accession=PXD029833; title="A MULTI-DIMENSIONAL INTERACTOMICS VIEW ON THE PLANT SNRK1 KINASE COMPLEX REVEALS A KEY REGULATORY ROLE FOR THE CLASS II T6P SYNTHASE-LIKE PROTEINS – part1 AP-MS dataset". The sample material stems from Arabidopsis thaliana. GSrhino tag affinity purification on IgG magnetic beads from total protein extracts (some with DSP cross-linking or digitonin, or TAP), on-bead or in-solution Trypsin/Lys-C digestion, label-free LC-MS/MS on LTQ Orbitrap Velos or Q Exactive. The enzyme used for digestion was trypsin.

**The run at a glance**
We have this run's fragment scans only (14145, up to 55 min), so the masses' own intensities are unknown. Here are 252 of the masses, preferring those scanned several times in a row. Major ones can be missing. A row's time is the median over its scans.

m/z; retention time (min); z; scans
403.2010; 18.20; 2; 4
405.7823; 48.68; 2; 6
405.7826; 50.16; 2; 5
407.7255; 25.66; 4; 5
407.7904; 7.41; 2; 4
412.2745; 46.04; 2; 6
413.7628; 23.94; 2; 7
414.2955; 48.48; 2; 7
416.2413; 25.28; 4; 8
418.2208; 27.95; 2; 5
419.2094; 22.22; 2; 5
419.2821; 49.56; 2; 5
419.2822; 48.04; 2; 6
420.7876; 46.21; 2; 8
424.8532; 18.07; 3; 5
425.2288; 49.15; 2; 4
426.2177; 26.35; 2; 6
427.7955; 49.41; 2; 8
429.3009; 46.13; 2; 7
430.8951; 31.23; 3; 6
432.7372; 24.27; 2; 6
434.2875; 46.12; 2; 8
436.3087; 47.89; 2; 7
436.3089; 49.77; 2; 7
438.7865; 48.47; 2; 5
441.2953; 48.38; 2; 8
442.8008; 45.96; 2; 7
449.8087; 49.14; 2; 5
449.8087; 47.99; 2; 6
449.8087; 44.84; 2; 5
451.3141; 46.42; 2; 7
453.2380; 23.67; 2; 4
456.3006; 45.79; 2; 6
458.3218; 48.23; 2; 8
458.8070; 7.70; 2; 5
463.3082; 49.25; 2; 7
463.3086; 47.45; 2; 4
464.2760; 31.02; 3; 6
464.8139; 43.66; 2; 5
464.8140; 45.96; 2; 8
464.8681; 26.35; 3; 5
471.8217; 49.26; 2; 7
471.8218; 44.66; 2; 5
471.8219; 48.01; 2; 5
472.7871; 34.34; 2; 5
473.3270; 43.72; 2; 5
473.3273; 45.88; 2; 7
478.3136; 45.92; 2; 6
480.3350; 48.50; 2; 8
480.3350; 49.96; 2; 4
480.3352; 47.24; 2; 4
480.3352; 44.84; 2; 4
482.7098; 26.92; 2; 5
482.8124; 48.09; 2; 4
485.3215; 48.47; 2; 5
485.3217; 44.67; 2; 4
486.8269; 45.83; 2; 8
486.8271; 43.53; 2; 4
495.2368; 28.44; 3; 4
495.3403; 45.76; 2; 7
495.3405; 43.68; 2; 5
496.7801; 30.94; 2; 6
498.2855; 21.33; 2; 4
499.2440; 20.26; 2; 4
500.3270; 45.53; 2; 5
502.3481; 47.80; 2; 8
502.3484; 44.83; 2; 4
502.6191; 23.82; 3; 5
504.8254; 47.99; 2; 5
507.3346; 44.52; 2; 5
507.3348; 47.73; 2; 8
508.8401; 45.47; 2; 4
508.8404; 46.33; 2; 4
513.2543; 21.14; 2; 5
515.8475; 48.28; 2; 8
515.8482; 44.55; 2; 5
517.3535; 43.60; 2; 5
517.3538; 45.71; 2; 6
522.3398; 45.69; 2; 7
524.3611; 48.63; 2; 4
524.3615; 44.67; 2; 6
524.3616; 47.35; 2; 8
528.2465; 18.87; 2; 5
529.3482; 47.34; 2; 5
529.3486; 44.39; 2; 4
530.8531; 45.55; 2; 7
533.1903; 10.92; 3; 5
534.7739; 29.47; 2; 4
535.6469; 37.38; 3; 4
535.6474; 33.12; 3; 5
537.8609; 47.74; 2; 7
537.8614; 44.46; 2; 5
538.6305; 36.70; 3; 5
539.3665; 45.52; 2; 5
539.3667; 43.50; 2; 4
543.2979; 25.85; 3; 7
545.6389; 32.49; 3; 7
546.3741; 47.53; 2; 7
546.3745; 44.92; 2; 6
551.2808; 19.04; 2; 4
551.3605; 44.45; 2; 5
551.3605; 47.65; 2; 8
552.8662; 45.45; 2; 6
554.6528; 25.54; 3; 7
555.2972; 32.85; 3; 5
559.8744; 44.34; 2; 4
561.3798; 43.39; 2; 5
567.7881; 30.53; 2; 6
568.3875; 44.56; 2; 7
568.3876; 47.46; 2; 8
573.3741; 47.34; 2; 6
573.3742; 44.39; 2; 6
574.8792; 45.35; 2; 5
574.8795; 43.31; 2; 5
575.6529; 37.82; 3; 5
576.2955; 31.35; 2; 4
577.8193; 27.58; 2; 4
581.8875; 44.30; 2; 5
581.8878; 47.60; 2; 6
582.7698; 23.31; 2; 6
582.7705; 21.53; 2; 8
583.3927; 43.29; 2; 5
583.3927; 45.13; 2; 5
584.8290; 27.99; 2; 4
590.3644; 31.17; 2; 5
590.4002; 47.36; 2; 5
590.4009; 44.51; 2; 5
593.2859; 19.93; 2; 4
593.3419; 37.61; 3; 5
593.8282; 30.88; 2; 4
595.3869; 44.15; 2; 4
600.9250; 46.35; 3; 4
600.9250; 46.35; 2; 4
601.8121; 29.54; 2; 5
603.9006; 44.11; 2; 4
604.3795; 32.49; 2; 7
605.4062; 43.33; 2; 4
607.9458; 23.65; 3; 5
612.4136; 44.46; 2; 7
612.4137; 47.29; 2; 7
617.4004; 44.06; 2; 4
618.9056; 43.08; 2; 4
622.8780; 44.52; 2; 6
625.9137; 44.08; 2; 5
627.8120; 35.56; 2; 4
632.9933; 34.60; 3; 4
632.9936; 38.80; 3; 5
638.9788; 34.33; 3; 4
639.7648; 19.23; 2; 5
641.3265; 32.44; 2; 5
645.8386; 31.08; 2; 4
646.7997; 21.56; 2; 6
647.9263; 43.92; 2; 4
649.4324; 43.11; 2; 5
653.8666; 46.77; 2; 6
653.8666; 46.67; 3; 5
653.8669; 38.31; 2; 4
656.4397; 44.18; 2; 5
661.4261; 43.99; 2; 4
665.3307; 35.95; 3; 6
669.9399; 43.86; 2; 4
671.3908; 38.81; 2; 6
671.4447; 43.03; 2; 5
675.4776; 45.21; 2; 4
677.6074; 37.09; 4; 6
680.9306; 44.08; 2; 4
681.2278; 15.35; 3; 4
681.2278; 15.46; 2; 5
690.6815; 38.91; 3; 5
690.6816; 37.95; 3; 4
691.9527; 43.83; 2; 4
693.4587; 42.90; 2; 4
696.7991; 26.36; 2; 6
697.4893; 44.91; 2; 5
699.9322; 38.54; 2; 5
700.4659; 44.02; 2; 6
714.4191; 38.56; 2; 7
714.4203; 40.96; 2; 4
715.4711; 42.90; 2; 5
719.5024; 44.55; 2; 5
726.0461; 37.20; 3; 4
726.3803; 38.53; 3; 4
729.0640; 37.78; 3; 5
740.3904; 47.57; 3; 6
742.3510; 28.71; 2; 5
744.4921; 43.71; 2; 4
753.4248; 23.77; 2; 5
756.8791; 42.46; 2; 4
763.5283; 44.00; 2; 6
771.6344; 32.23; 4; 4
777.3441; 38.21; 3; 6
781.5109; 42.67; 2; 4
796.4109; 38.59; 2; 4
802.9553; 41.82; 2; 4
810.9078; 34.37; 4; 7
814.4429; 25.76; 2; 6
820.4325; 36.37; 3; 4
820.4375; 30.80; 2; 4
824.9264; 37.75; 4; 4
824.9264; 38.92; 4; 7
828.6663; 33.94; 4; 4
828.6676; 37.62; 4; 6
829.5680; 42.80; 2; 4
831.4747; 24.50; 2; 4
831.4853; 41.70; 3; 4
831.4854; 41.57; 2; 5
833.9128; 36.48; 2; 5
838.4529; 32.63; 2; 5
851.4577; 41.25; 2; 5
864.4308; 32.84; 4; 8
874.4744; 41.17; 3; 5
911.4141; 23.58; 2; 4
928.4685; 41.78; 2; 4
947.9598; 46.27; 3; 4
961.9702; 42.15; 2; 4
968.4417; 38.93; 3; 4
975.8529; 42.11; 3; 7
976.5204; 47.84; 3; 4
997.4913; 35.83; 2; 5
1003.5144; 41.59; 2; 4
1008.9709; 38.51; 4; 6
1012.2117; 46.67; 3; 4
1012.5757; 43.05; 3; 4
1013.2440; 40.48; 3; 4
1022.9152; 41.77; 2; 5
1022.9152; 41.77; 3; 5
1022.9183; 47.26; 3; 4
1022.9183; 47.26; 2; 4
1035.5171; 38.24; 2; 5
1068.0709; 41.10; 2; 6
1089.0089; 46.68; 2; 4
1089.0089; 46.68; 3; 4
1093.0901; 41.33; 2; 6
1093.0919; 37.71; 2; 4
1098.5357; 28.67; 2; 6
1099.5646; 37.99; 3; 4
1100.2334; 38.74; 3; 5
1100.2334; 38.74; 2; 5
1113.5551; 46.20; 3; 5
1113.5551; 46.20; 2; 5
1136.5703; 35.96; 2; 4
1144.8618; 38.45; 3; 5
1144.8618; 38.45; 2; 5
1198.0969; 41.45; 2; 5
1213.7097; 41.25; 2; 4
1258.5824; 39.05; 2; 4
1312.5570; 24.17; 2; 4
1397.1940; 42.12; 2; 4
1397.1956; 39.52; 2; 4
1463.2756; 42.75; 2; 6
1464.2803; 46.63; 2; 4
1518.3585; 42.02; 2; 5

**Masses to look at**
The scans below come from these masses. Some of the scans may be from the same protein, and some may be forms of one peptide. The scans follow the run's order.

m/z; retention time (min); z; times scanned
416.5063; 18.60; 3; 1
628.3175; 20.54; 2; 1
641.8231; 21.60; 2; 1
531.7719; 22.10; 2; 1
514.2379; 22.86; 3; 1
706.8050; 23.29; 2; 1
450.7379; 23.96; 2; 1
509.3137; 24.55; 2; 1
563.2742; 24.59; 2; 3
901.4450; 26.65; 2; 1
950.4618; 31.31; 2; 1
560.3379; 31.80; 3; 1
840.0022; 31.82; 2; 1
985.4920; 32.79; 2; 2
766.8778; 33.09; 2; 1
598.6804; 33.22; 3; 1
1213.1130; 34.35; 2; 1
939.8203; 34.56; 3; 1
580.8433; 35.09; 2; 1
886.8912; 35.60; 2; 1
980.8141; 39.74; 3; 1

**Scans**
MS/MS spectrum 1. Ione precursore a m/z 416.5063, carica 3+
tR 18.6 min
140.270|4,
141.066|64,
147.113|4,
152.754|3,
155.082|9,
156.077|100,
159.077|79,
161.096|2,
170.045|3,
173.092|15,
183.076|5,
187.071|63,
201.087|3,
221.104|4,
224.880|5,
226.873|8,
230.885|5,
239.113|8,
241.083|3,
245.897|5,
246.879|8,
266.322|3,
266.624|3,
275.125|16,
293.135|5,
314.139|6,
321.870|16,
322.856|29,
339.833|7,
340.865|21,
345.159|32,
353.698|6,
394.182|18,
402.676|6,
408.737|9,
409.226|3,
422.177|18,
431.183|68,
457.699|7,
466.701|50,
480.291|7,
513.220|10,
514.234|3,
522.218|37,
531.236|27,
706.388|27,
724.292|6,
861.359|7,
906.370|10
Putative peptide: GEEAGDGTHTHH
Confidence in the match: 99%
Source protein: hypothetical protein (AXX17_At2g45470, A0A178VQ28)
Assigned peaks:
156.077 → y1 +H
293.135 → y2 +H
394.182 → y3 +T
531.236 → y4 +H
345.159 → y6++ +GT
402.676 → y7++ +D
861.359 → y8 +G
431.183 → y8++
466.701 → y9++ +A
187.071 → b2 +GE
275.125 → y2-H2O
422.177 → y8-H2O++
457.699 → y9-H2O++
522.218 → y10-H2O++
159.077 → a2
173.092 → internal EA-CO
183.076 → internal EA-H2O
201.087 → internal EA
221.104 → internal TH-H2O
239.113 → internal TH

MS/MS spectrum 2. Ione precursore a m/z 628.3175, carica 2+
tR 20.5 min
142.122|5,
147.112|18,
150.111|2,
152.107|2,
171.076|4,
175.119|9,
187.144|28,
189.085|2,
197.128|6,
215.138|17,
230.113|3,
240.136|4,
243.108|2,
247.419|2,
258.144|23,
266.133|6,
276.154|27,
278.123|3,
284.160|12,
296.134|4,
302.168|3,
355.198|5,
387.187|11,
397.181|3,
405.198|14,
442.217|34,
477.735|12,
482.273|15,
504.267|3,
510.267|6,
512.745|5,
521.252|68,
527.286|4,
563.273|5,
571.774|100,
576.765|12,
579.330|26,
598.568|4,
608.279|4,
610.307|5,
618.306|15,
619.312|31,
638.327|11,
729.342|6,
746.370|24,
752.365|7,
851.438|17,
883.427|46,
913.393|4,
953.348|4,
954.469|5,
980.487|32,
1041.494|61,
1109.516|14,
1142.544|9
Putative peptide: ITSAHQNVEEK
Confidence in the match: 99%
Source protein: Transcription factor VOZ2 (VOZ2, Q9SLB9)
Assigned peaks:
147.112 → y1 +K
276.154 → y2 +E
405.198 → y3 +E
504.267 → y4 +V
618.306 → y5 +N
746.370 → y6 +Q
883.427 → y7 +H
442.217 → y7++
954.469 → y8 +A
477.735 → y8++
1041.494 → y9 +S
521.252 → y9++
1142.544 → y10 +T
571.774 → y10++
215.138 → b2 +IT
302.168 → b3 +S
510.267 → b5 +AH
638.327 → b6 +Q
752.365 → b7 +N
851.438 → b8 +V
980.487 → b9 +E
1109.516 → b10 +E
258.144 → y2-H2O
387.187 → y3-H2O
729.342 → y6-NH3
197.128 → b2-H2O
284.160 → b3-H2O
355.198 → b4-H2O
187.144 → a2
482.273 → a5
619.312 → parent-H2O++
171.076 → internal TS-H2O
189.085 → internal TS
243.108 → internal QN
278.123 → internal SAH-H2O
296.134 → internal SAH
397.181 → internal TSAH

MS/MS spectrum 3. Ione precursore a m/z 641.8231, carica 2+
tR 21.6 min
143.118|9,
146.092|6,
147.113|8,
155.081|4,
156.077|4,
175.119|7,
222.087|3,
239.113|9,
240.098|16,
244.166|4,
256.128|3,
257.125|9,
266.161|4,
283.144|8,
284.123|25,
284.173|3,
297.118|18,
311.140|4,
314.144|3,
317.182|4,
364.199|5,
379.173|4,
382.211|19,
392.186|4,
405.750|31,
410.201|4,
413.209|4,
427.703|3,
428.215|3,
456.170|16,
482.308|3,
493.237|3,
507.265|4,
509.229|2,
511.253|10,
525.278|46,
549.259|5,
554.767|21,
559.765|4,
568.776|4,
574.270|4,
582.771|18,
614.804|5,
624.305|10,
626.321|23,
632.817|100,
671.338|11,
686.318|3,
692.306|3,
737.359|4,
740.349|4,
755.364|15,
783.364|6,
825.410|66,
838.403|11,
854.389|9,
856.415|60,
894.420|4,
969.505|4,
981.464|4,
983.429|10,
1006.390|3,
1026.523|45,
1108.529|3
Putative peptide: QQGITETPGSHK
Confidence in the match: 99%
Source protein: Protein WVD2-like 2 (WDL2, Q9ASW8)
Assigned peaks:
147.113 → y1 +K
284.173 → y2 +H
525.278 → y5 +PGS
626.321 → y6 +T
755.364 → y7 +E
856.415 → y8 +T
969.505 → y9 +I
1026.523 → y10 +G
257.125 → b2 +QQ
314.144 → b3 +G
568.776 → b11++
266.161 → y2-H2O
507.265 → y5-H2O
737.359 → y7-H2O
239.113 → b2-H2O
240.098 → b2-NH3
297.118 → b3-NH3
410.201 → b4-NH3
511.253 → b5-NH3
740.349 → b7-H2O
838.403 → b8-NH3
894.420 → b9-H2O
981.464 → b10-H2O
559.765 → b11-H2O++
632.817 → parent-H2O++
155.081 → internal PG
256.128 → internal TPG
379.173 → internal PGSH

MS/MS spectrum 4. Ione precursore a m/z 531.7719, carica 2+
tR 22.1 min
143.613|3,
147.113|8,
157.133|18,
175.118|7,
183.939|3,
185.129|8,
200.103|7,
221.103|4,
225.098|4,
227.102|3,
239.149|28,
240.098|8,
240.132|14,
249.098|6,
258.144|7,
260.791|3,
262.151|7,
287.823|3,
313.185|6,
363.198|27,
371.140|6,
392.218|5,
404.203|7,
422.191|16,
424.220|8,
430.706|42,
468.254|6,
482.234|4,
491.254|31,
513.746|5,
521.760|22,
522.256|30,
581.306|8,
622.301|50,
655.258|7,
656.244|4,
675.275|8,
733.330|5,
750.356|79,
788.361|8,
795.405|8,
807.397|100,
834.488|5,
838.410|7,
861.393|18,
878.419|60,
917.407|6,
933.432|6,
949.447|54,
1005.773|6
Putative peptide: IAQQMQTSR
Confidence in the match: 99%
Source protein: Protein MODIFIER OF SNC1 1 (MOS1, Q9SB63)
Assigned peaks:
175.118 → y1 +R
262.151 → y2 +S
363.198 → y3 +T
491.254 → y4 +Q
622.301 → y5 +M
750.356 → y6 +Q
878.419 → y7 +Q
949.447 → y8 +A
185.129 → b2 +IA
313.185 → b3 +Q
733.330 → y6-NH3
861.393 → y7-NH3
430.706 → y7-H2O++
424.220 → b4-NH3
157.133 → a2
200.103 → internal AQ

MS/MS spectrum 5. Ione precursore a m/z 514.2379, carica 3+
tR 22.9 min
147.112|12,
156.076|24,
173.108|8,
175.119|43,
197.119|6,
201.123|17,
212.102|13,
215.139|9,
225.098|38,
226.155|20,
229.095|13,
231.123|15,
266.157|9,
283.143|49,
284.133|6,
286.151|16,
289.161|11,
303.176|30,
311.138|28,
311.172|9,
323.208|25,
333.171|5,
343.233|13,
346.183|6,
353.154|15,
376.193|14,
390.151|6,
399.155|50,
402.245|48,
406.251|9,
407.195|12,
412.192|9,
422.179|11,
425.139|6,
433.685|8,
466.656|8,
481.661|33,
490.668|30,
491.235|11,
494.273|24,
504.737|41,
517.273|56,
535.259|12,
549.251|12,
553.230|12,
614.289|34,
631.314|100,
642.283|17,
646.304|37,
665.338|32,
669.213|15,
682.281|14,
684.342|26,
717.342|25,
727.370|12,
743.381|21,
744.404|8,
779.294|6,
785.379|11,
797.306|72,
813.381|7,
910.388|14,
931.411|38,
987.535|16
Putative peptide: KHDGDEDLNDVQR
Confidence in the match: 99%
Source protein: Mediator of RNA polymerase II transcription subunit 19a (MED19A, Q9FMP0)
Assigned peaks:
175.119 → y1 +R
303.176 → y2 +Q
402.245 → y3 +V
517.273 → y4 +D
631.314 → y5 +N
744.404 → y6 +L
266.157 → b2 +KH
553.230 → b5 +DGD
682.281 → b6 +E
797.306 → b7 +D
399.155 → b7++
910.388 → b8 +L
286.151 → y2-NH3
614.289 → y5-NH3
727.370 → y6-NH3
779.294 → b7-H2O
390.151 → b7-H2O++
425.139 → internal HDGD

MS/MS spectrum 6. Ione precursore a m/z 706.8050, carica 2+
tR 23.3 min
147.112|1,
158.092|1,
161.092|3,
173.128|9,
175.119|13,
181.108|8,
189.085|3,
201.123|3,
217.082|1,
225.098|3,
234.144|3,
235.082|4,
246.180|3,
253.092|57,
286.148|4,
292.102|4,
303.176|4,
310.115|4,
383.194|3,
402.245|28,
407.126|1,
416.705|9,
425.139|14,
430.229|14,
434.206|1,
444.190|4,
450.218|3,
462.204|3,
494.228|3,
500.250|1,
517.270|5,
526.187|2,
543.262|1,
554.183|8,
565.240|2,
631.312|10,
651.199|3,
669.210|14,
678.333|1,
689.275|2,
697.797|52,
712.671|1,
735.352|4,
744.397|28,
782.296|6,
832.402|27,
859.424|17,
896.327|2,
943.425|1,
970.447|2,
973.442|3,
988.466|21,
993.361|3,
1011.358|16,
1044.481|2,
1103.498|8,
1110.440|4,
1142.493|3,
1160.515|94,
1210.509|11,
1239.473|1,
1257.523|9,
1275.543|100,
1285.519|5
Compared with scan 5, the neutral mass is about 128.10 Da lighter. Recurring here: that scan's y1, y2, y3, y4, y5 and y6. Moved by the same mass: scan 5's b5 to 425.139 (b4 here), b6 to 554.183 (b5 here), b7 to 669.210 (b6 here), b8 to 782.296 (b7 here).
Putative peptide: HDGDEDLNDVQR
Confidence in the match: 99%
Source protein: Mediator of RNA polymerase II transcription subunit 19a (MED19A, Q9FMP0)
Assigned peaks:
175.119 → y1 +R
303.176 → y2 +Q
402.245 → y3 +V
517.270 → y4 +D
631.312 → y5 +N
744.397 → y6 +L
859.424 → y7 +D
988.466 → y8 +E
1103.498 → y9 +D
1160.515 → y10 +G
1275.543 → y11 +D
253.092 → b2 +HD
310.115 → b3 +G
425.139 → b4 +D
554.183 → b5 +E
669.210 → b6 +D
782.296 → b7 +L
896.327 → b8 +N
1011.358 → b9 +D
1110.440 → b10 +V
158.092 → y1-NH3
286.148 → y2-NH3
500.250 → y4-NH3
970.447 → y8-H2O
1142.493 → y10-H2O
1257.523 → y11-H2O
235.082 → b2-H2O
292.102 → b3-H2O
407.126 → b4-H2O
651.199 → b6-H2O
993.361 → b9-H2O
225.098 → a2
526.187 → a5
697.797 → parent-H2O++

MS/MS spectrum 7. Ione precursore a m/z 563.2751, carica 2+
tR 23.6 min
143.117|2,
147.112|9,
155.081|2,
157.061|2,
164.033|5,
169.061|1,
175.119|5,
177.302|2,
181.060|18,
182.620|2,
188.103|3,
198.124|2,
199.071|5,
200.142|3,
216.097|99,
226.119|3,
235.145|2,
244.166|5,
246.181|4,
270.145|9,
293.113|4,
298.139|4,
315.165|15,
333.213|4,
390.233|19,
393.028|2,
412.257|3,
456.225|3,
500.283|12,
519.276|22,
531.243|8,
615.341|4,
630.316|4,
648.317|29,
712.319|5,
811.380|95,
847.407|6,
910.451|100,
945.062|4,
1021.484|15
Putative peptide: SQVYEEGSVK
Confidence in the match: 99%
Source protein: a variant or close relative of Protein MODIFIER OF SNC1 1 (MOS1, Q9SB63)
Assigned peaks:
147.112 → y1 +K
246.181 → y2 +V
333.213 → y3 +S
390.233 → y4 +G
519.276 → y5 +E
648.317 → y6 +E
811.380 → y7 +Y
910.451 → y8 +V
216.097 → b2 +SQ
315.165 → b3 +V
1021.484 → y9-NH3
199.071 → b2-NH3
298.139 → b3-NH3
188.103 → a2
293.113 → internal YE

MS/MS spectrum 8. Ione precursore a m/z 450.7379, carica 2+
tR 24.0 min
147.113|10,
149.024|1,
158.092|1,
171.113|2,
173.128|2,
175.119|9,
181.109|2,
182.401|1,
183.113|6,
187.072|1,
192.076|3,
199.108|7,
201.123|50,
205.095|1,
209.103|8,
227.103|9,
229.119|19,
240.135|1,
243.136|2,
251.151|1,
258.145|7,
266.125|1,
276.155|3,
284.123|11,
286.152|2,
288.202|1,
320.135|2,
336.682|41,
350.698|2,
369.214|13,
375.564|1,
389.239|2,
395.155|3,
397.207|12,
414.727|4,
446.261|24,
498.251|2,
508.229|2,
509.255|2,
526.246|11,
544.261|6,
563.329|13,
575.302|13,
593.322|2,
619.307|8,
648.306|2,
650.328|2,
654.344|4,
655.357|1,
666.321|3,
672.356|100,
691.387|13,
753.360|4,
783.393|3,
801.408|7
Putative peptide: VEPEGLEK
Confidence in the match: 99%
Source protein: Alpha-2-macroglobulin (A2M, Q7SIH1, Bos taurus), a common contaminant
Assigned peaks:
147.113 → y1 +K
276.155 → y2 +E
389.239 → y3 +L
446.261 → y4 +G
575.302 → y5 +E
672.356 → y6 +P
336.682 → y6++
229.119 → b2 +VE
258.145 → y2-H2O
654.344 → y6-H2O
783.393 → y7-H2O
201.123 → a2
171.113 → internal GL
187.072 → internal EG
199.108 → internal EP-CO
227.103 → internal EP
243.136 → internal LE
284.123 → internal PEG
397.207 → internal PEGL

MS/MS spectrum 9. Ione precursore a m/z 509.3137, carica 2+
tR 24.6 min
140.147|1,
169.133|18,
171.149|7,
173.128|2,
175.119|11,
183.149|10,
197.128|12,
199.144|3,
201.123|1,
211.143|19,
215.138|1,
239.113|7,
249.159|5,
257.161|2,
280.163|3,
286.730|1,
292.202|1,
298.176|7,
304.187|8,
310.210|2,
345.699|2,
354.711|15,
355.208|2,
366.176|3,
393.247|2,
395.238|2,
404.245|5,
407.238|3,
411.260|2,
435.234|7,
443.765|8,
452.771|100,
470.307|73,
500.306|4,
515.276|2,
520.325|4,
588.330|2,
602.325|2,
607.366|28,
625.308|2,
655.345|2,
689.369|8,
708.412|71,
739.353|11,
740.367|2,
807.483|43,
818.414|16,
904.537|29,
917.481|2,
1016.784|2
Putative peptide: LPVTHPVVR
Confidence in the match: 99%
Source protein: Alpha-2-macroglobulin (A2M, Q7SIH1, Bos taurus), a common contaminant
Assigned peaks:
175.119 → y1 +R
470.307 → y4 +PVV
607.366 → y5 +H
304.187 → y5++
708.412 → y6 +T
354.711 → y6++
807.483 → y7 +V
404.245 → y7++
904.537 → y8 +P
452.771 → y8++
211.143 → b2 +LP
310.210 → b3 +V
411.260 → b4 +T
257.161 → y2-NH3
395.238 → y7-H2O++
443.765 → y8-H2O++
292.202 → b3-H2O
393.247 → b4-H2O
183.149 → a2
500.306 → parent-H2O++
169.133 → internal PV-CO
171.149 → internal VV-CO
173.128 → internal VT-CO
197.128 → internal PV
199.144 → internal VV
201.123 → internal VT
239.113 → internal TH
280.163 → internal PVT-H2O
298.176 → internal PVT
435.234 → internal PVTH

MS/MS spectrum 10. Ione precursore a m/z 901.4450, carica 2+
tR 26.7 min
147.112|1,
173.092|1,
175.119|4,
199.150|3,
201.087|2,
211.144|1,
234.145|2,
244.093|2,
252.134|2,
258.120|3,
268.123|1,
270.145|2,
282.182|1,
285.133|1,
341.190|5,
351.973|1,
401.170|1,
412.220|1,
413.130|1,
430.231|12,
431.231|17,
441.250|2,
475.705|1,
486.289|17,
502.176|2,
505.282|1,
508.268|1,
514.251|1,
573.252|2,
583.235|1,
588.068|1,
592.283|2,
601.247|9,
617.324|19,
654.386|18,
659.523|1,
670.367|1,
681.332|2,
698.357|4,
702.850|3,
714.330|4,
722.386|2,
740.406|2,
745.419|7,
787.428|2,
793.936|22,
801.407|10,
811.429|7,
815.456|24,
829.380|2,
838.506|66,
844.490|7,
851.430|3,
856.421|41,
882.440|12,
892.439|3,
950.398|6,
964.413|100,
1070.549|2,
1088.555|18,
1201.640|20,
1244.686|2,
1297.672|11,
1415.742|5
Putative peptide: AEGEDVIEDVKPTGQSK
Confidence in the match: 99%
Source protein: Coatomer subunit delta (At5g05010, Q93Y22)
Assigned peaks:
147.112 → y1 +K
234.145 → y2 +S
617.324 → y6
745.419 → y7 +K
844.490 → y8 +V
1088.555 → y10 +ED
1201.640 → y11 +I
1415.742 → y13 +DV
801.407 → y15++ +GE
201.087 → b2 +AE
502.176 → b5 +GED
601.247 → b6 +V
714.330 → b7 +I
1070.549 → y10-H2O
583.235 → b6-H2O
173.092 → a2
573.252 → a6
892.439 → parent-H2O++

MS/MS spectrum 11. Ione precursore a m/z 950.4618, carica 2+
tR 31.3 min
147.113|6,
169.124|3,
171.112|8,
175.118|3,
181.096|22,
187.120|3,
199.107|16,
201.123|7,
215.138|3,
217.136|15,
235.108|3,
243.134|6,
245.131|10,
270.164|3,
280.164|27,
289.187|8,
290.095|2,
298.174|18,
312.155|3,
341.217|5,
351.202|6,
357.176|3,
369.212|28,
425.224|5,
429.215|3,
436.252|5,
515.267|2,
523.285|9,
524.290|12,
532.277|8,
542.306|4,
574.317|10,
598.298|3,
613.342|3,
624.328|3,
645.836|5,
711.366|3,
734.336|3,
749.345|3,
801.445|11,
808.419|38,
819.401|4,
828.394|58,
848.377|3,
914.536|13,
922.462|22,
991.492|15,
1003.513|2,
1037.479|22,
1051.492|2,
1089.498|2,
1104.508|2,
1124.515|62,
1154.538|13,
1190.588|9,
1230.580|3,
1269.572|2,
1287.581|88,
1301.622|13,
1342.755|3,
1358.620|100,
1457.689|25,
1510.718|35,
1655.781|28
Putative peptide: MLPTVAYSDNPSTSFAAK
Confidence in the match: 99%
Source protein: Flowering time control protein FY (FY, Q6NLV4)
Assigned peaks:
147.113 → y1 +K
289.187 → y3 +AA
436.252 → y4 +F
523.285 → y5 +S
624.328 → y6 +T
711.366 → y7 +S
808.419 → y8 +P
922.462 → y9 +N
1037.479 → y10 +D
1124.515 → y11 +S
1287.581 → y12 +Y
1358.620 → y13 +A
1457.689 → y14 +V
1655.781 → y16 +PT
828.394 → y16++
245.131 → b2 +ML
542.306 → b5 +PTV
613.342 → b6 +A
201.123 → y2-NH3
1269.572 → y12-H2O
819.401 → y16-H2O++
425.224 → b4-H2O
524.290 → b5-H2O
217.136 → a2
171.112 → internal VA
181.096 → internal PT-H2O
199.107 → internal PT
235.108 → internal AY
280.164 → internal PTV-H2O
298.174 → internal PTV
369.212 → internal PTVA
532.277 → internal PTVAY

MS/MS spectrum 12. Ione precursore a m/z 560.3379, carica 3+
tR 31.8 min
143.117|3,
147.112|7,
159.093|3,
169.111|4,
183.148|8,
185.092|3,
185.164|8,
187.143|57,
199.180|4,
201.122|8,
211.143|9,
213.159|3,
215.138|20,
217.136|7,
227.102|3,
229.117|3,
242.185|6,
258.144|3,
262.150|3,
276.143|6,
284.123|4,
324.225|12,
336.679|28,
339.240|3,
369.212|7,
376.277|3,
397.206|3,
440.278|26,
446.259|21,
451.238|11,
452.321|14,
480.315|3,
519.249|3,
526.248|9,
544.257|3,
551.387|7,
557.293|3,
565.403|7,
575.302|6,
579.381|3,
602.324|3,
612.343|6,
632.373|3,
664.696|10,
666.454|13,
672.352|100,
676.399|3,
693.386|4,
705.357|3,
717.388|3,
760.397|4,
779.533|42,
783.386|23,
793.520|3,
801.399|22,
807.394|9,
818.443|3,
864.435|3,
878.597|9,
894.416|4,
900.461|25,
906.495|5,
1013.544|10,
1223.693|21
Against scan 8, the neutral mass is about 778.53 Da heavier. The peaks in common include that scan's y1, y4, y5, y6 and y6++.
Putative peptide: TIIKPLLVEPEGLEK
Confidence in the match: 99%
Source protein: Alpha-2-macroglobulin (A2M, Q7SIH1, Bos taurus), a common contaminant
Assigned peaks:
147.112 → y1 +K
446.259 → y4 +GLE
575.302 → y5 +E
672.352 → y6 +P
336.679 → y6++
801.399 → y7 +E
900.461 → y8 +V
1013.544 → y9 +L
1223.693 → y11 +PL
612.343 → y11++
676.399 → y12++ +K
215.138 → b2 +TI
666.454 → b6
779.533 → b7 +L
878.597 → b8 +V
258.144 → y2-H2O
557.293 → y5-H2O
783.386 → y7-H2O
187.143 → a2
183.148 → internal PL-CO
185.164 → internal LV-CO
201.122 → internal VE-CO
211.143 → internal PL
213.159 → internal LV
227.102 → internal EP
229.117 → internal VE
242.185 → internal IK
284.123 → internal PEG
324.225 → internal PLL
339.240 → internal IKP
397.206 → internal PEGL
452.321 → internal IIKP
526.248 → internal PEGLE

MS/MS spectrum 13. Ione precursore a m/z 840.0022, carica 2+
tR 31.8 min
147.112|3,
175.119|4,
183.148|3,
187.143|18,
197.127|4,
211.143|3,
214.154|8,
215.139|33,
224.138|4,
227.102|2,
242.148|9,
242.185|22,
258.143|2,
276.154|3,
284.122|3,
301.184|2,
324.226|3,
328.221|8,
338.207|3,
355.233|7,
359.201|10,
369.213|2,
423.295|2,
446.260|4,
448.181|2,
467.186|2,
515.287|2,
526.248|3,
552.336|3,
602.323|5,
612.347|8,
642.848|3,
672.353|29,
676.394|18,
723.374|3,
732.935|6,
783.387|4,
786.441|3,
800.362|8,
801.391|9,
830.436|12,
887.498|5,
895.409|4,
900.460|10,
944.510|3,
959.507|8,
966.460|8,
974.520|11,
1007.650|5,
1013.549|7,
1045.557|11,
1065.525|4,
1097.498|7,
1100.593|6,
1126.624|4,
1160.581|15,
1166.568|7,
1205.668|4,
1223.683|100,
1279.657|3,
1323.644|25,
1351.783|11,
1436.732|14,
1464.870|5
Same neutral mass as scan 12, in a different charge state and at about the same time. The peaks in common include scan 12's y4, y6, y7, y8, y9, y11, y11++ and y12++.
Putative peptide: TIIKPLLVEPEGLEK
Confidence in the match: 99%
Source protein: Alpha-2-macroglobulin (A2M, Q7SIH1, Bos taurus), a common contaminant
Assigned peaks:
147.112 → y1 +K
276.154 → y2 +E
446.260 → y4 +GL
672.353 → y6 +PE
801.391 → y7 +E
900.460 → y8 +V
1013.549 → y9 +L
1126.624 → y10 +L
1223.683 → y11 +P
612.347 → y11++
1351.783 → y12 +K
676.394 → y12++
1464.870 → y13 +I
732.935 → y13++
215.139 → b2 +TI
328.221 → b3 +I
1007.650 → b9
258.143 → y2-H2O
783.387 → y7-H2O
1205.668 → y11-H2O
197.127 → b2-H2O
187.143 → a2
183.148 → internal PL-CO
211.143 → internal PL
227.102 → internal EP
242.185 → internal IK
284.122 → internal PEG
324.226 → internal PLL
423.295 → internal PLLV
526.248 → internal PEGLE
552.336 → internal PLLVE

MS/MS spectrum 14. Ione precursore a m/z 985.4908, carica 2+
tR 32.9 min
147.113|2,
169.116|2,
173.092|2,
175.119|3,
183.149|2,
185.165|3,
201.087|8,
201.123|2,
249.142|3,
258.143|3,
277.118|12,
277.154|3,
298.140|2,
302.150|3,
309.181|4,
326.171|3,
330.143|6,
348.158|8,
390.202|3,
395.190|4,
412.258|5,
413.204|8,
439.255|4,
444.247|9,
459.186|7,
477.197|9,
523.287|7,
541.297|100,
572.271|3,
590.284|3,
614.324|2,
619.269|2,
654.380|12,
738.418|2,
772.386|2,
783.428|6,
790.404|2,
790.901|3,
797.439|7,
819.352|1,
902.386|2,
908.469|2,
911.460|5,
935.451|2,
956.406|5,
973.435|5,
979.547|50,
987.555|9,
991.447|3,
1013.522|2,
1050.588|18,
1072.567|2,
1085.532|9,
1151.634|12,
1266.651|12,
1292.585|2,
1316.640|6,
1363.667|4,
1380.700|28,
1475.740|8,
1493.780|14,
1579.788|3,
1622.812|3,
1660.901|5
Putative peptide: EAFELNDTAPVELPPAEK
Confidence in the match: 99%
Source protein: Probable mediator of RNA polymerase II transcription subunit 19b (MED19B, Q6NQD9)
Assigned peaks:
147.113 → y1 +K
444.247 → y4 +PAE
541.297 → y5 +P
654.380 → y6 +L
783.428 → y7 +E
979.547 → y9 +PV
1050.588 → y10 +A
1151.634 → y11 +T
1266.651 → y12 +D
1380.700 → y13 +N
1493.780 → y14 +L
1622.812 → y15 +E
201.087 → b2 +EA
348.158 → b3 +F
477.197 → b4 +E
590.284 → b5 +L
819.352 → b7 +ND
991.447 → b9 +TA
258.143 → y2-H2O
523.287 → y5-H2O
1363.667 → y13-NH3
330.143 → b3-H2O
459.186 → b4-H2O
572.271 → b5-H2O
902.386 → b8-H2O
973.435 → b9-H2O
173.092 → a2
277.118 → internal FE
298.140 → internal PAE
326.171 → internal PVE
390.202 → internal FEL
395.190 → internal PPAE
439.255 → internal PVEL

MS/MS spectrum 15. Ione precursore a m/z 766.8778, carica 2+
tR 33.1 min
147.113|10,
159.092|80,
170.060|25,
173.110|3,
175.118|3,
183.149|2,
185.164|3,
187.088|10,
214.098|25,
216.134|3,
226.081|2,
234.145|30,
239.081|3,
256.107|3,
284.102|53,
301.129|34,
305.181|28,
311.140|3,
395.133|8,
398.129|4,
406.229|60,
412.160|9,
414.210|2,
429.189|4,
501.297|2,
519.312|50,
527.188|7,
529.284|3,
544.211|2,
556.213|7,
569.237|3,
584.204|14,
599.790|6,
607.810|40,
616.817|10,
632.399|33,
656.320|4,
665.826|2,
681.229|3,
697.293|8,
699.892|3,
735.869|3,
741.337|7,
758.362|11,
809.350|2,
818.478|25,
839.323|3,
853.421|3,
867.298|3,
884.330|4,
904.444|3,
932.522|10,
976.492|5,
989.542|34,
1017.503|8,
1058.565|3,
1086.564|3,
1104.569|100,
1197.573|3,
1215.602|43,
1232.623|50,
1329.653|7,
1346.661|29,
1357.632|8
Putative peptide: WNQN(+0.98)GNWLLTASK
Confidence in the match: 99%
Source protein: Flowering time control protein FY (FY, Q6NLV4)
Assigned peaks:
147.113 → y1 +K
234.145 → y2 +S
305.181 → y3 +A
406.229 → y4 +T
519.312 → y5 +L
632.399 → y6 +L
818.478 → y7 +W
932.522 → y8 +N
989.542 → y9 +G
1104.569 → y10 +N(+0.98)
1232.623 → y11 +Q
616.817 → y11++
1346.661 → y12 +N
301.129 → b2 +WN
429.189 → b3 +Q
544.211 → b4 +N(+0.98)
216.134 → y2-H2O
501.297 → y5-H2O
1086.564 → y10-H2O
1215.602 → y11-NH3
607.810 → y11-H2O++
1329.653 → y12-NH3
284.102 → b2-NH3
412.160 → b3-NH3
527.188 → b4-NH3
584.204 → b5-NH3
884.330 → b7-NH3
758.362 → parent-NH3++
414.210 → internal NWL
159.092 → imm. W

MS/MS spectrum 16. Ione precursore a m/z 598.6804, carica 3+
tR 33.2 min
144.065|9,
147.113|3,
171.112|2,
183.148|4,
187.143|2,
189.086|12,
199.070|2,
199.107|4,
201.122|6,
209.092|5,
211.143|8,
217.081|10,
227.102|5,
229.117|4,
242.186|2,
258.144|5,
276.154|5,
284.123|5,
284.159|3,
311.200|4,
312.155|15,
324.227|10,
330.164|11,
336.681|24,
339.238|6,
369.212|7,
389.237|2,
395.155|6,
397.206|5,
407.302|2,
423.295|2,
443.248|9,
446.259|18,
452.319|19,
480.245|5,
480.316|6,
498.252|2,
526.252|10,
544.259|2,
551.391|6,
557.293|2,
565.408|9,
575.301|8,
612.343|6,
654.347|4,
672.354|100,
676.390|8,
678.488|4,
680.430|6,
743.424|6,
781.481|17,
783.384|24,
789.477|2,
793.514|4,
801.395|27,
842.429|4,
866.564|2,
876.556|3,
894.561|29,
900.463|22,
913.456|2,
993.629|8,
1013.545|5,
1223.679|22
Relative to scan 12, the neutral mass is about 115.03 Da heavier. Shared peaks include that scan's y6, y6++, y7, y8, y9, y11, y11++ and y12++. Shifted by that mass: scan 12's b2 to 330.164 (b3 here), b6 to 781.481 (b7 here), b7 to 894.561 (b8 here), b8 to 993.629 (b9 here).
Putative peptide: DTIIKPLLVEPEGLEK
Confidence in the match: 99%
Source protein: Alpha-2-macroglobulin (A2M, Q7SIH1, Bos taurus), a common contaminant
Assigned peaks:
147.113 → y1 +K
276.154 → y2 +E
389.237 → y3 +L
446.259 → y4 +G
575.301 → y5 +E
672.354 → y6 +P
336.681 → y6++
801.395 → y7 +E
900.463 → y8 +V
1013.545 → y9 +L
1223.679 → y11 +PL
612.343 → y11++
676.390 → y12++ +K
789.477 → y14++ +II
217.081 → b2 +DT
330.164 → b3 +I
443.248 → b4 +I
781.481 → b7 +KPL
894.561 → b8 +L
993.629 → b9 +V
258.144 → y2-H2O
557.293 → y5-H2O
654.347 → y6-H2O
783.384 → y7-H2O
199.070 → b2-H2O
312.155 → b3-H2O
876.556 → b8-H2O
189.086 → a2
866.564 → a8
171.112 → internal GL
183.148 → internal PL-CO
199.107 → internal EP-CO
201.122 → internal VE-CO
209.092 → internal EP-H2O
211.143 → internal PL
227.102 → internal EP
229.117 → internal VE
242.186 → internal IK
284.123 → internal PEG
324.227 → internal PLL
339.238 → internal IKP
397.206 → internal PEGL
423.295 → internal PLLV
452.319 → internal IIKP
526.252 → internal PEGLE

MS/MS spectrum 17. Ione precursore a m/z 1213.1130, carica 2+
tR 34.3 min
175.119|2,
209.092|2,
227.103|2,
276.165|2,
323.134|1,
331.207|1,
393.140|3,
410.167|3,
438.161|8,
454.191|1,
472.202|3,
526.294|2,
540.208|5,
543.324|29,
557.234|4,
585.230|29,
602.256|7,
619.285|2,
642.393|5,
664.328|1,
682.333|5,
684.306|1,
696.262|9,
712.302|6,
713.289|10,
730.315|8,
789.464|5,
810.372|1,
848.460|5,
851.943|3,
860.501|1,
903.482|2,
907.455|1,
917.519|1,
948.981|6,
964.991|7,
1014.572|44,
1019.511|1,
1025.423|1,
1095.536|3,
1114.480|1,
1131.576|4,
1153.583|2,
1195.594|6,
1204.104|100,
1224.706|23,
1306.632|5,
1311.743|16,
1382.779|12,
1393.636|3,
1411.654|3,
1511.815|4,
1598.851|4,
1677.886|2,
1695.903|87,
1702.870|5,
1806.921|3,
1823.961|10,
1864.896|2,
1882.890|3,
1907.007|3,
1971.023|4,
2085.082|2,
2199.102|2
Putative peptide: QPDNFQPSEASPIPGAFVPGLTR
Confidence in the match: 99%
Source protein: Flowering time control protein FY (FY, Q6NLV4)
Assigned peaks:
175.119 → y1 +R
276.165 → y2 +T
543.324 → y5 +PGL
642.393 → y6 +V
789.464 → y7 +F
860.501 → y8 +A
917.519 → y9 +G
1014.572 → y10 +P
1224.706 → y12 +PI
1311.743 → y13 +S
1382.779 → y14 +A
1511.815 → y15 +E
1598.851 → y16 +S
1695.903 → y17 +P
848.460 → y17++
1823.961 → y18 +Q
1971.023 → y19 +F
2085.082 → y20 +N
602.256 → b5
730.315 → b6 +Q
1114.480 → b10
1411.654 → b13 +SPI
1882.890 → b18
526.294 → y5-NH3
1677.886 → y17-H2O
1806.921 → y18-NH3
903.482 → y18-H2O++
209.092 → b2-NH3
323.134 → b3-H2O
438.161 → b4-NH3
585.230 → b5-NH3
712.302 → b6-H2O
713.289 → b6-NH3
1025.423 → b9-H2O
1393.636 → b13-H2O
1864.896 → b18-H2O
1204.104 → parent-H2O++
472.202 → internal PSEAS

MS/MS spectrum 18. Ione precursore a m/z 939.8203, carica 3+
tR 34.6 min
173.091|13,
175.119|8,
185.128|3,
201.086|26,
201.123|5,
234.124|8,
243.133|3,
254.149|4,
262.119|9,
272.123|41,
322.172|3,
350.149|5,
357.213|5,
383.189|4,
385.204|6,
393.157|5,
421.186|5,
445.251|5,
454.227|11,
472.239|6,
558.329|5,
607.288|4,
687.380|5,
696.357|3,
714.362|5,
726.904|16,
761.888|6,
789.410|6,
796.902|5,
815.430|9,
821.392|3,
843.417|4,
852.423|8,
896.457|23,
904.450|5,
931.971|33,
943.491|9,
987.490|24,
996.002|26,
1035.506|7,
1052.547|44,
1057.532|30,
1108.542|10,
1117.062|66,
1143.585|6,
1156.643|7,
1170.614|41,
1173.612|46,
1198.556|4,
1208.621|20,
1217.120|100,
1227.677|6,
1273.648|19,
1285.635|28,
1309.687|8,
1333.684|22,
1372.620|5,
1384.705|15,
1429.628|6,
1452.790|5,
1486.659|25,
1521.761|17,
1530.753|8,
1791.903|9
Putative peptide: AEALSLELQAAQAHVDNLQQELAQAR
Confidence in the match: 95%
Source protein: Guanylate-binding family protein (GBPL3, F4KG14)
Assigned peaks:
175.119 → y1 +R
445.251 → y4 +AQA
558.329 → y5 +L
687.380 → y6 +E
815.430 → y7 +Q
943.491 → y8 +Q
1170.614 → y10 +NL
1285.635 → y11 +D
1384.705 → y12 +V
1521.761 → y13 +H
796.902 → y14++ +A
1791.903 → y16 +AQ
896.457 → y16++
931.971 → y17++ +A
996.002 → y18++ +Q
1052.547 → y19++ +L
1117.062 → y20++ +E
1173.612 → y21++ +L
1217.120 → y22++ +S
1273.648 → y23++ +L
201.086 → b2 +AE
272.123 → b3 +A
385.204 → b4 +L
472.239 → b5 +S
714.362 → b7 +LE
852.423 → y15-NH3++
987.490 → y18-NH3++
1108.542 → y20-NH3++
454.227 → b5-H2O
696.357 → b7-H2O
1208.621 → b12-NH3
1057.532 → b20-NH3++
173.091 → a2
357.213 → a4
185.128 → internal AL
201.123 → internal LS
243.133 → internal LE

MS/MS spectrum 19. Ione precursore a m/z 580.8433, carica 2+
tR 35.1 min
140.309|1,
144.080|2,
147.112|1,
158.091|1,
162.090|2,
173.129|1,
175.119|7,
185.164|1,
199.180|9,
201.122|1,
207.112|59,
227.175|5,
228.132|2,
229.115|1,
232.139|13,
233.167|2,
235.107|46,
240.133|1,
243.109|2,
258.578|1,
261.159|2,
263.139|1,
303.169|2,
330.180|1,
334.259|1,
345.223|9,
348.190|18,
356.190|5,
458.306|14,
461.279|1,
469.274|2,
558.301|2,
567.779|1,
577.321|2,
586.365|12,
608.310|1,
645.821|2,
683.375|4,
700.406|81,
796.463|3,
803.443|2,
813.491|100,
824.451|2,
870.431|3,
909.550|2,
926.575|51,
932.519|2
Putative peptide: SFILNQLLGR
Confidence in the match: 99%
Source protein: Guanylate-binding family protein (GBPL3, F4KG14)
Assigned peaks:
175.119 → y1 +R
232.139 → y2 +G
345.223 → y3 +L
458.306 → y4 +L
586.365 → y5 +Q
700.406 → y6 +N
813.491 → y7 +L
926.575 → y8 +I
235.107 → b2 +SF
348.190 → b3 +I
461.279 → b4 +L
158.091 → y1-NH3
683.375 → y6-NH3
796.463 → y7-NH3
909.550 → y8-NH3
330.180 → b3-H2O
207.112 → a2
199.180 → internal IL-CO
227.175 → internal IL
228.132 → internal LN
243.109 → internal NQ
261.159 → internal FI
356.190 → internal LNQ
469.274 → internal ILNQ

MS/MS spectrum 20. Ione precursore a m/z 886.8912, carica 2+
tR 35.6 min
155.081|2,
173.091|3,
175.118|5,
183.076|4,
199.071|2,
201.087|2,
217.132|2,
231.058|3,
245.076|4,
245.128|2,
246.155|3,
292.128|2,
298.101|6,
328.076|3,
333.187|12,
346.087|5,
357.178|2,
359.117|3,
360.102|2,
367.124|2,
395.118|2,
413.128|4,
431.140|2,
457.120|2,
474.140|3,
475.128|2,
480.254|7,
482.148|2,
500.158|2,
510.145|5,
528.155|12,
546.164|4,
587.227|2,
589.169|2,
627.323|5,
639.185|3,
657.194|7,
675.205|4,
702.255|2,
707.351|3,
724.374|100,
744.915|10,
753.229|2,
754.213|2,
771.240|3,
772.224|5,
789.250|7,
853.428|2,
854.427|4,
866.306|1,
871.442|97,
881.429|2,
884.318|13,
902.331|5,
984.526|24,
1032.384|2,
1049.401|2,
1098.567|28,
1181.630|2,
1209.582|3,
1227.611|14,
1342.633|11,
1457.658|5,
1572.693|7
Putative peptide: EADDDENIFPFFSAR
Confidence in the match: 99%
Source protein: Ethylene-responsive transcription factor ERF115 (ERF115, Q9LY29)
Assigned peaks:
175.118 → y1 +R
246.155 → y2 +A
333.187 → y3 +S
480.254 → y4 +F
627.323 → y5 +F
724.374 → y6 +P
871.442 → y7 +F
984.526 → y8 +I
1098.567 → y9 +N
1227.611 → y10 +E
1342.633 → y11 +D
1457.658 → y12 +D
1572.693 → y13 +D
201.087 → b2 +EA
431.140 → b4 +DD
546.164 → b5 +D
675.205 → b6 +E
789.250 → b7 +N
902.331 → b8 +I
1049.401 → b9 +F
707.351 → y6-NH3
853.428 → y7-H2O
183.076 → b2-H2O
298.101 → b3-H2O
413.128 → b4-H2O
528.155 → b5-H2O
657.194 → b6-H2O
771.240 → b7-H2O
772.224 → b7-NH3
884.318 → b8-H2O
173.091 → a2
217.132 → internal FP-CO
231.058 → internal DD
245.076 → internal DE
245.128 → internal FP
346.087 → internal DDD
357.178 → internal ENI
359.117 → internal DEN
360.102 → internal DDE
475.128 → internal DDDE

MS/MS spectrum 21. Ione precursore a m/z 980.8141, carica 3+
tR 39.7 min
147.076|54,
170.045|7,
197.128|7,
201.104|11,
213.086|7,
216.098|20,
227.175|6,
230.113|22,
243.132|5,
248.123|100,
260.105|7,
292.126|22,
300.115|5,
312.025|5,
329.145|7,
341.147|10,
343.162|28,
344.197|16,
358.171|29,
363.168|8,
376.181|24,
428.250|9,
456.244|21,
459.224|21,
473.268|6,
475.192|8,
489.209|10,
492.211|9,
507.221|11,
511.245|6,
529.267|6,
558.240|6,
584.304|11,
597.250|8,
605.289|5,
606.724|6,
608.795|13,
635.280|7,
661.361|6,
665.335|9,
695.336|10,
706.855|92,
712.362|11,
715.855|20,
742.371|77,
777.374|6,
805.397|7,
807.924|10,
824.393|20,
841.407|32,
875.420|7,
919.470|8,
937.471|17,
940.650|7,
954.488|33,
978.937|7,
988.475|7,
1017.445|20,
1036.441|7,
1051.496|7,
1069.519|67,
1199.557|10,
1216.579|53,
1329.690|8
Putative peptide: LDNLQQEIDFLTALYQAELSQMQTQ
Confidence in the match: 99%
Source protein: Keratin, type II cytoskeletal 1 (KRT1, P04264, Homo sapiens) (or a close relative), a common contaminant
Assigned peaks:
147.076 → y1 +Q
248.123 → y2 +T
376.181 → y3 +Q
507.221 → y4 +M
635.280 → y5 +Q
343.162 → b3 +LDN
456.244 → b4 +L
584.304 → b5 +Q
712.362 → b6 +Q
841.407 → b7 +E
954.488 → b8 +I
1069.519 → b9 +D
1216.579 → b10 +F
230.113 → y2-H2O
358.171 → y3-H2O
489.209 → y4-H2O
695.336 → b6-NH3
937.471 → b8-NH3
1051.496 → b9-H2O
1199.557 → b10-NH3
428.250 → a4
216.098 → internal SQ
243.132 → internal EI
260.105 → internal QM
329.145 → internal QAE
363.168 → internal YQA
492.211 → internal YQAE

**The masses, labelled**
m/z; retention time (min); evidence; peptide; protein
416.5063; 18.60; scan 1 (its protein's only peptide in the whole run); GEEAGDGTHTHH; hypothetical protein (A0A178VQ28) (rests on one peptide)
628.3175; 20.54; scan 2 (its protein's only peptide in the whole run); ITSAHQNVEEK; VOZ2 (rests on one peptide)
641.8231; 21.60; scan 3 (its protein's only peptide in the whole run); QQGITETPGSHK; WDL2 (rests on one peptide)
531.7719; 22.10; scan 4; IAQQMQTSR; MOS1
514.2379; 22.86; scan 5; KHDGDEDLNDVQR; MED19A
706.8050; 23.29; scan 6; HDGDEDLNDVQR; MED19A
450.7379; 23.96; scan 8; VEPEGLEK; A2M of Bos taurus, a contaminant
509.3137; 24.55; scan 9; LPVTHPVVR; A2M of Bos taurus, a contaminant
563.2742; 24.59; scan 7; SQVYEEGSVK; a variant or close relative of MOS1
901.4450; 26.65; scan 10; AEGEDVIEDVKPTGQSK; At5g05010
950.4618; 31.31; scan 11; MLPTVAYSDNPSTSFAAK; FY
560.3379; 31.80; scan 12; TIIKPLLVEPEGLEK; A2M of Bos taurus, a contaminant
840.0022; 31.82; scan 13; TIIKPLLVEPEGLEK; A2M of Bos taurus, a contaminant
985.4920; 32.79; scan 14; EAFELNDTAPVELPPAEK; MED19B
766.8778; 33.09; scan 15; WNQN(+0.98)GNWLLTASK; FY
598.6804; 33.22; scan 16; DTIIKPLLVEPEGLEK; A2M of Bos taurus, a contaminant
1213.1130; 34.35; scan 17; QPDNFQPSEASPIPGAFVPGLTR; FY
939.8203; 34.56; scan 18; AEALSLELQAAQAHVDNLQQELAQAR; GBPL3
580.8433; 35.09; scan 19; SFILNQLLGR; GBPL3
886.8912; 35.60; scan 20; EADDDENIFPFFSAR; ERF115
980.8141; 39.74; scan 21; LDNLQQEIDFLTALYQAELSQMQTQ; KRT1 of Homo sapiens (or a close relative), a contaminant

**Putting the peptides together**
- Scans 4 and 7: 2 peptides of Protein MODIFIER OF SNC1 1 (MOS1, Q9SB63) or of its close relatives.
- Scans 5 and 6: 2 peptides of Mediator of RNA polymerase II transcription subunit 19a (MED19A, Q9FMP0). These scans cover residues 188-200 of its 221 residues.
- Scans 8, 9, 12, 13 and 16: 4 peptides of Alpha-2-macroglobulin (A2M, Q7SIH1, Bos taurus), a common contaminant. These scans cover residues 898-913 and 1151-1159 of its 1510 residues.
- Scans 11, 15 and 17: 3 peptides of Flowering time control protein FY (FY, Q6NLV4). These scans cover residues 96-113, 299-311 and 431-453 of its 647 residues.
- Scans 18 and 19: 2 peptides of Guanylate-binding family protein (GBPL3, F4KG14). These scans cover residues 84-93 and 918-943 of its 1082 residues.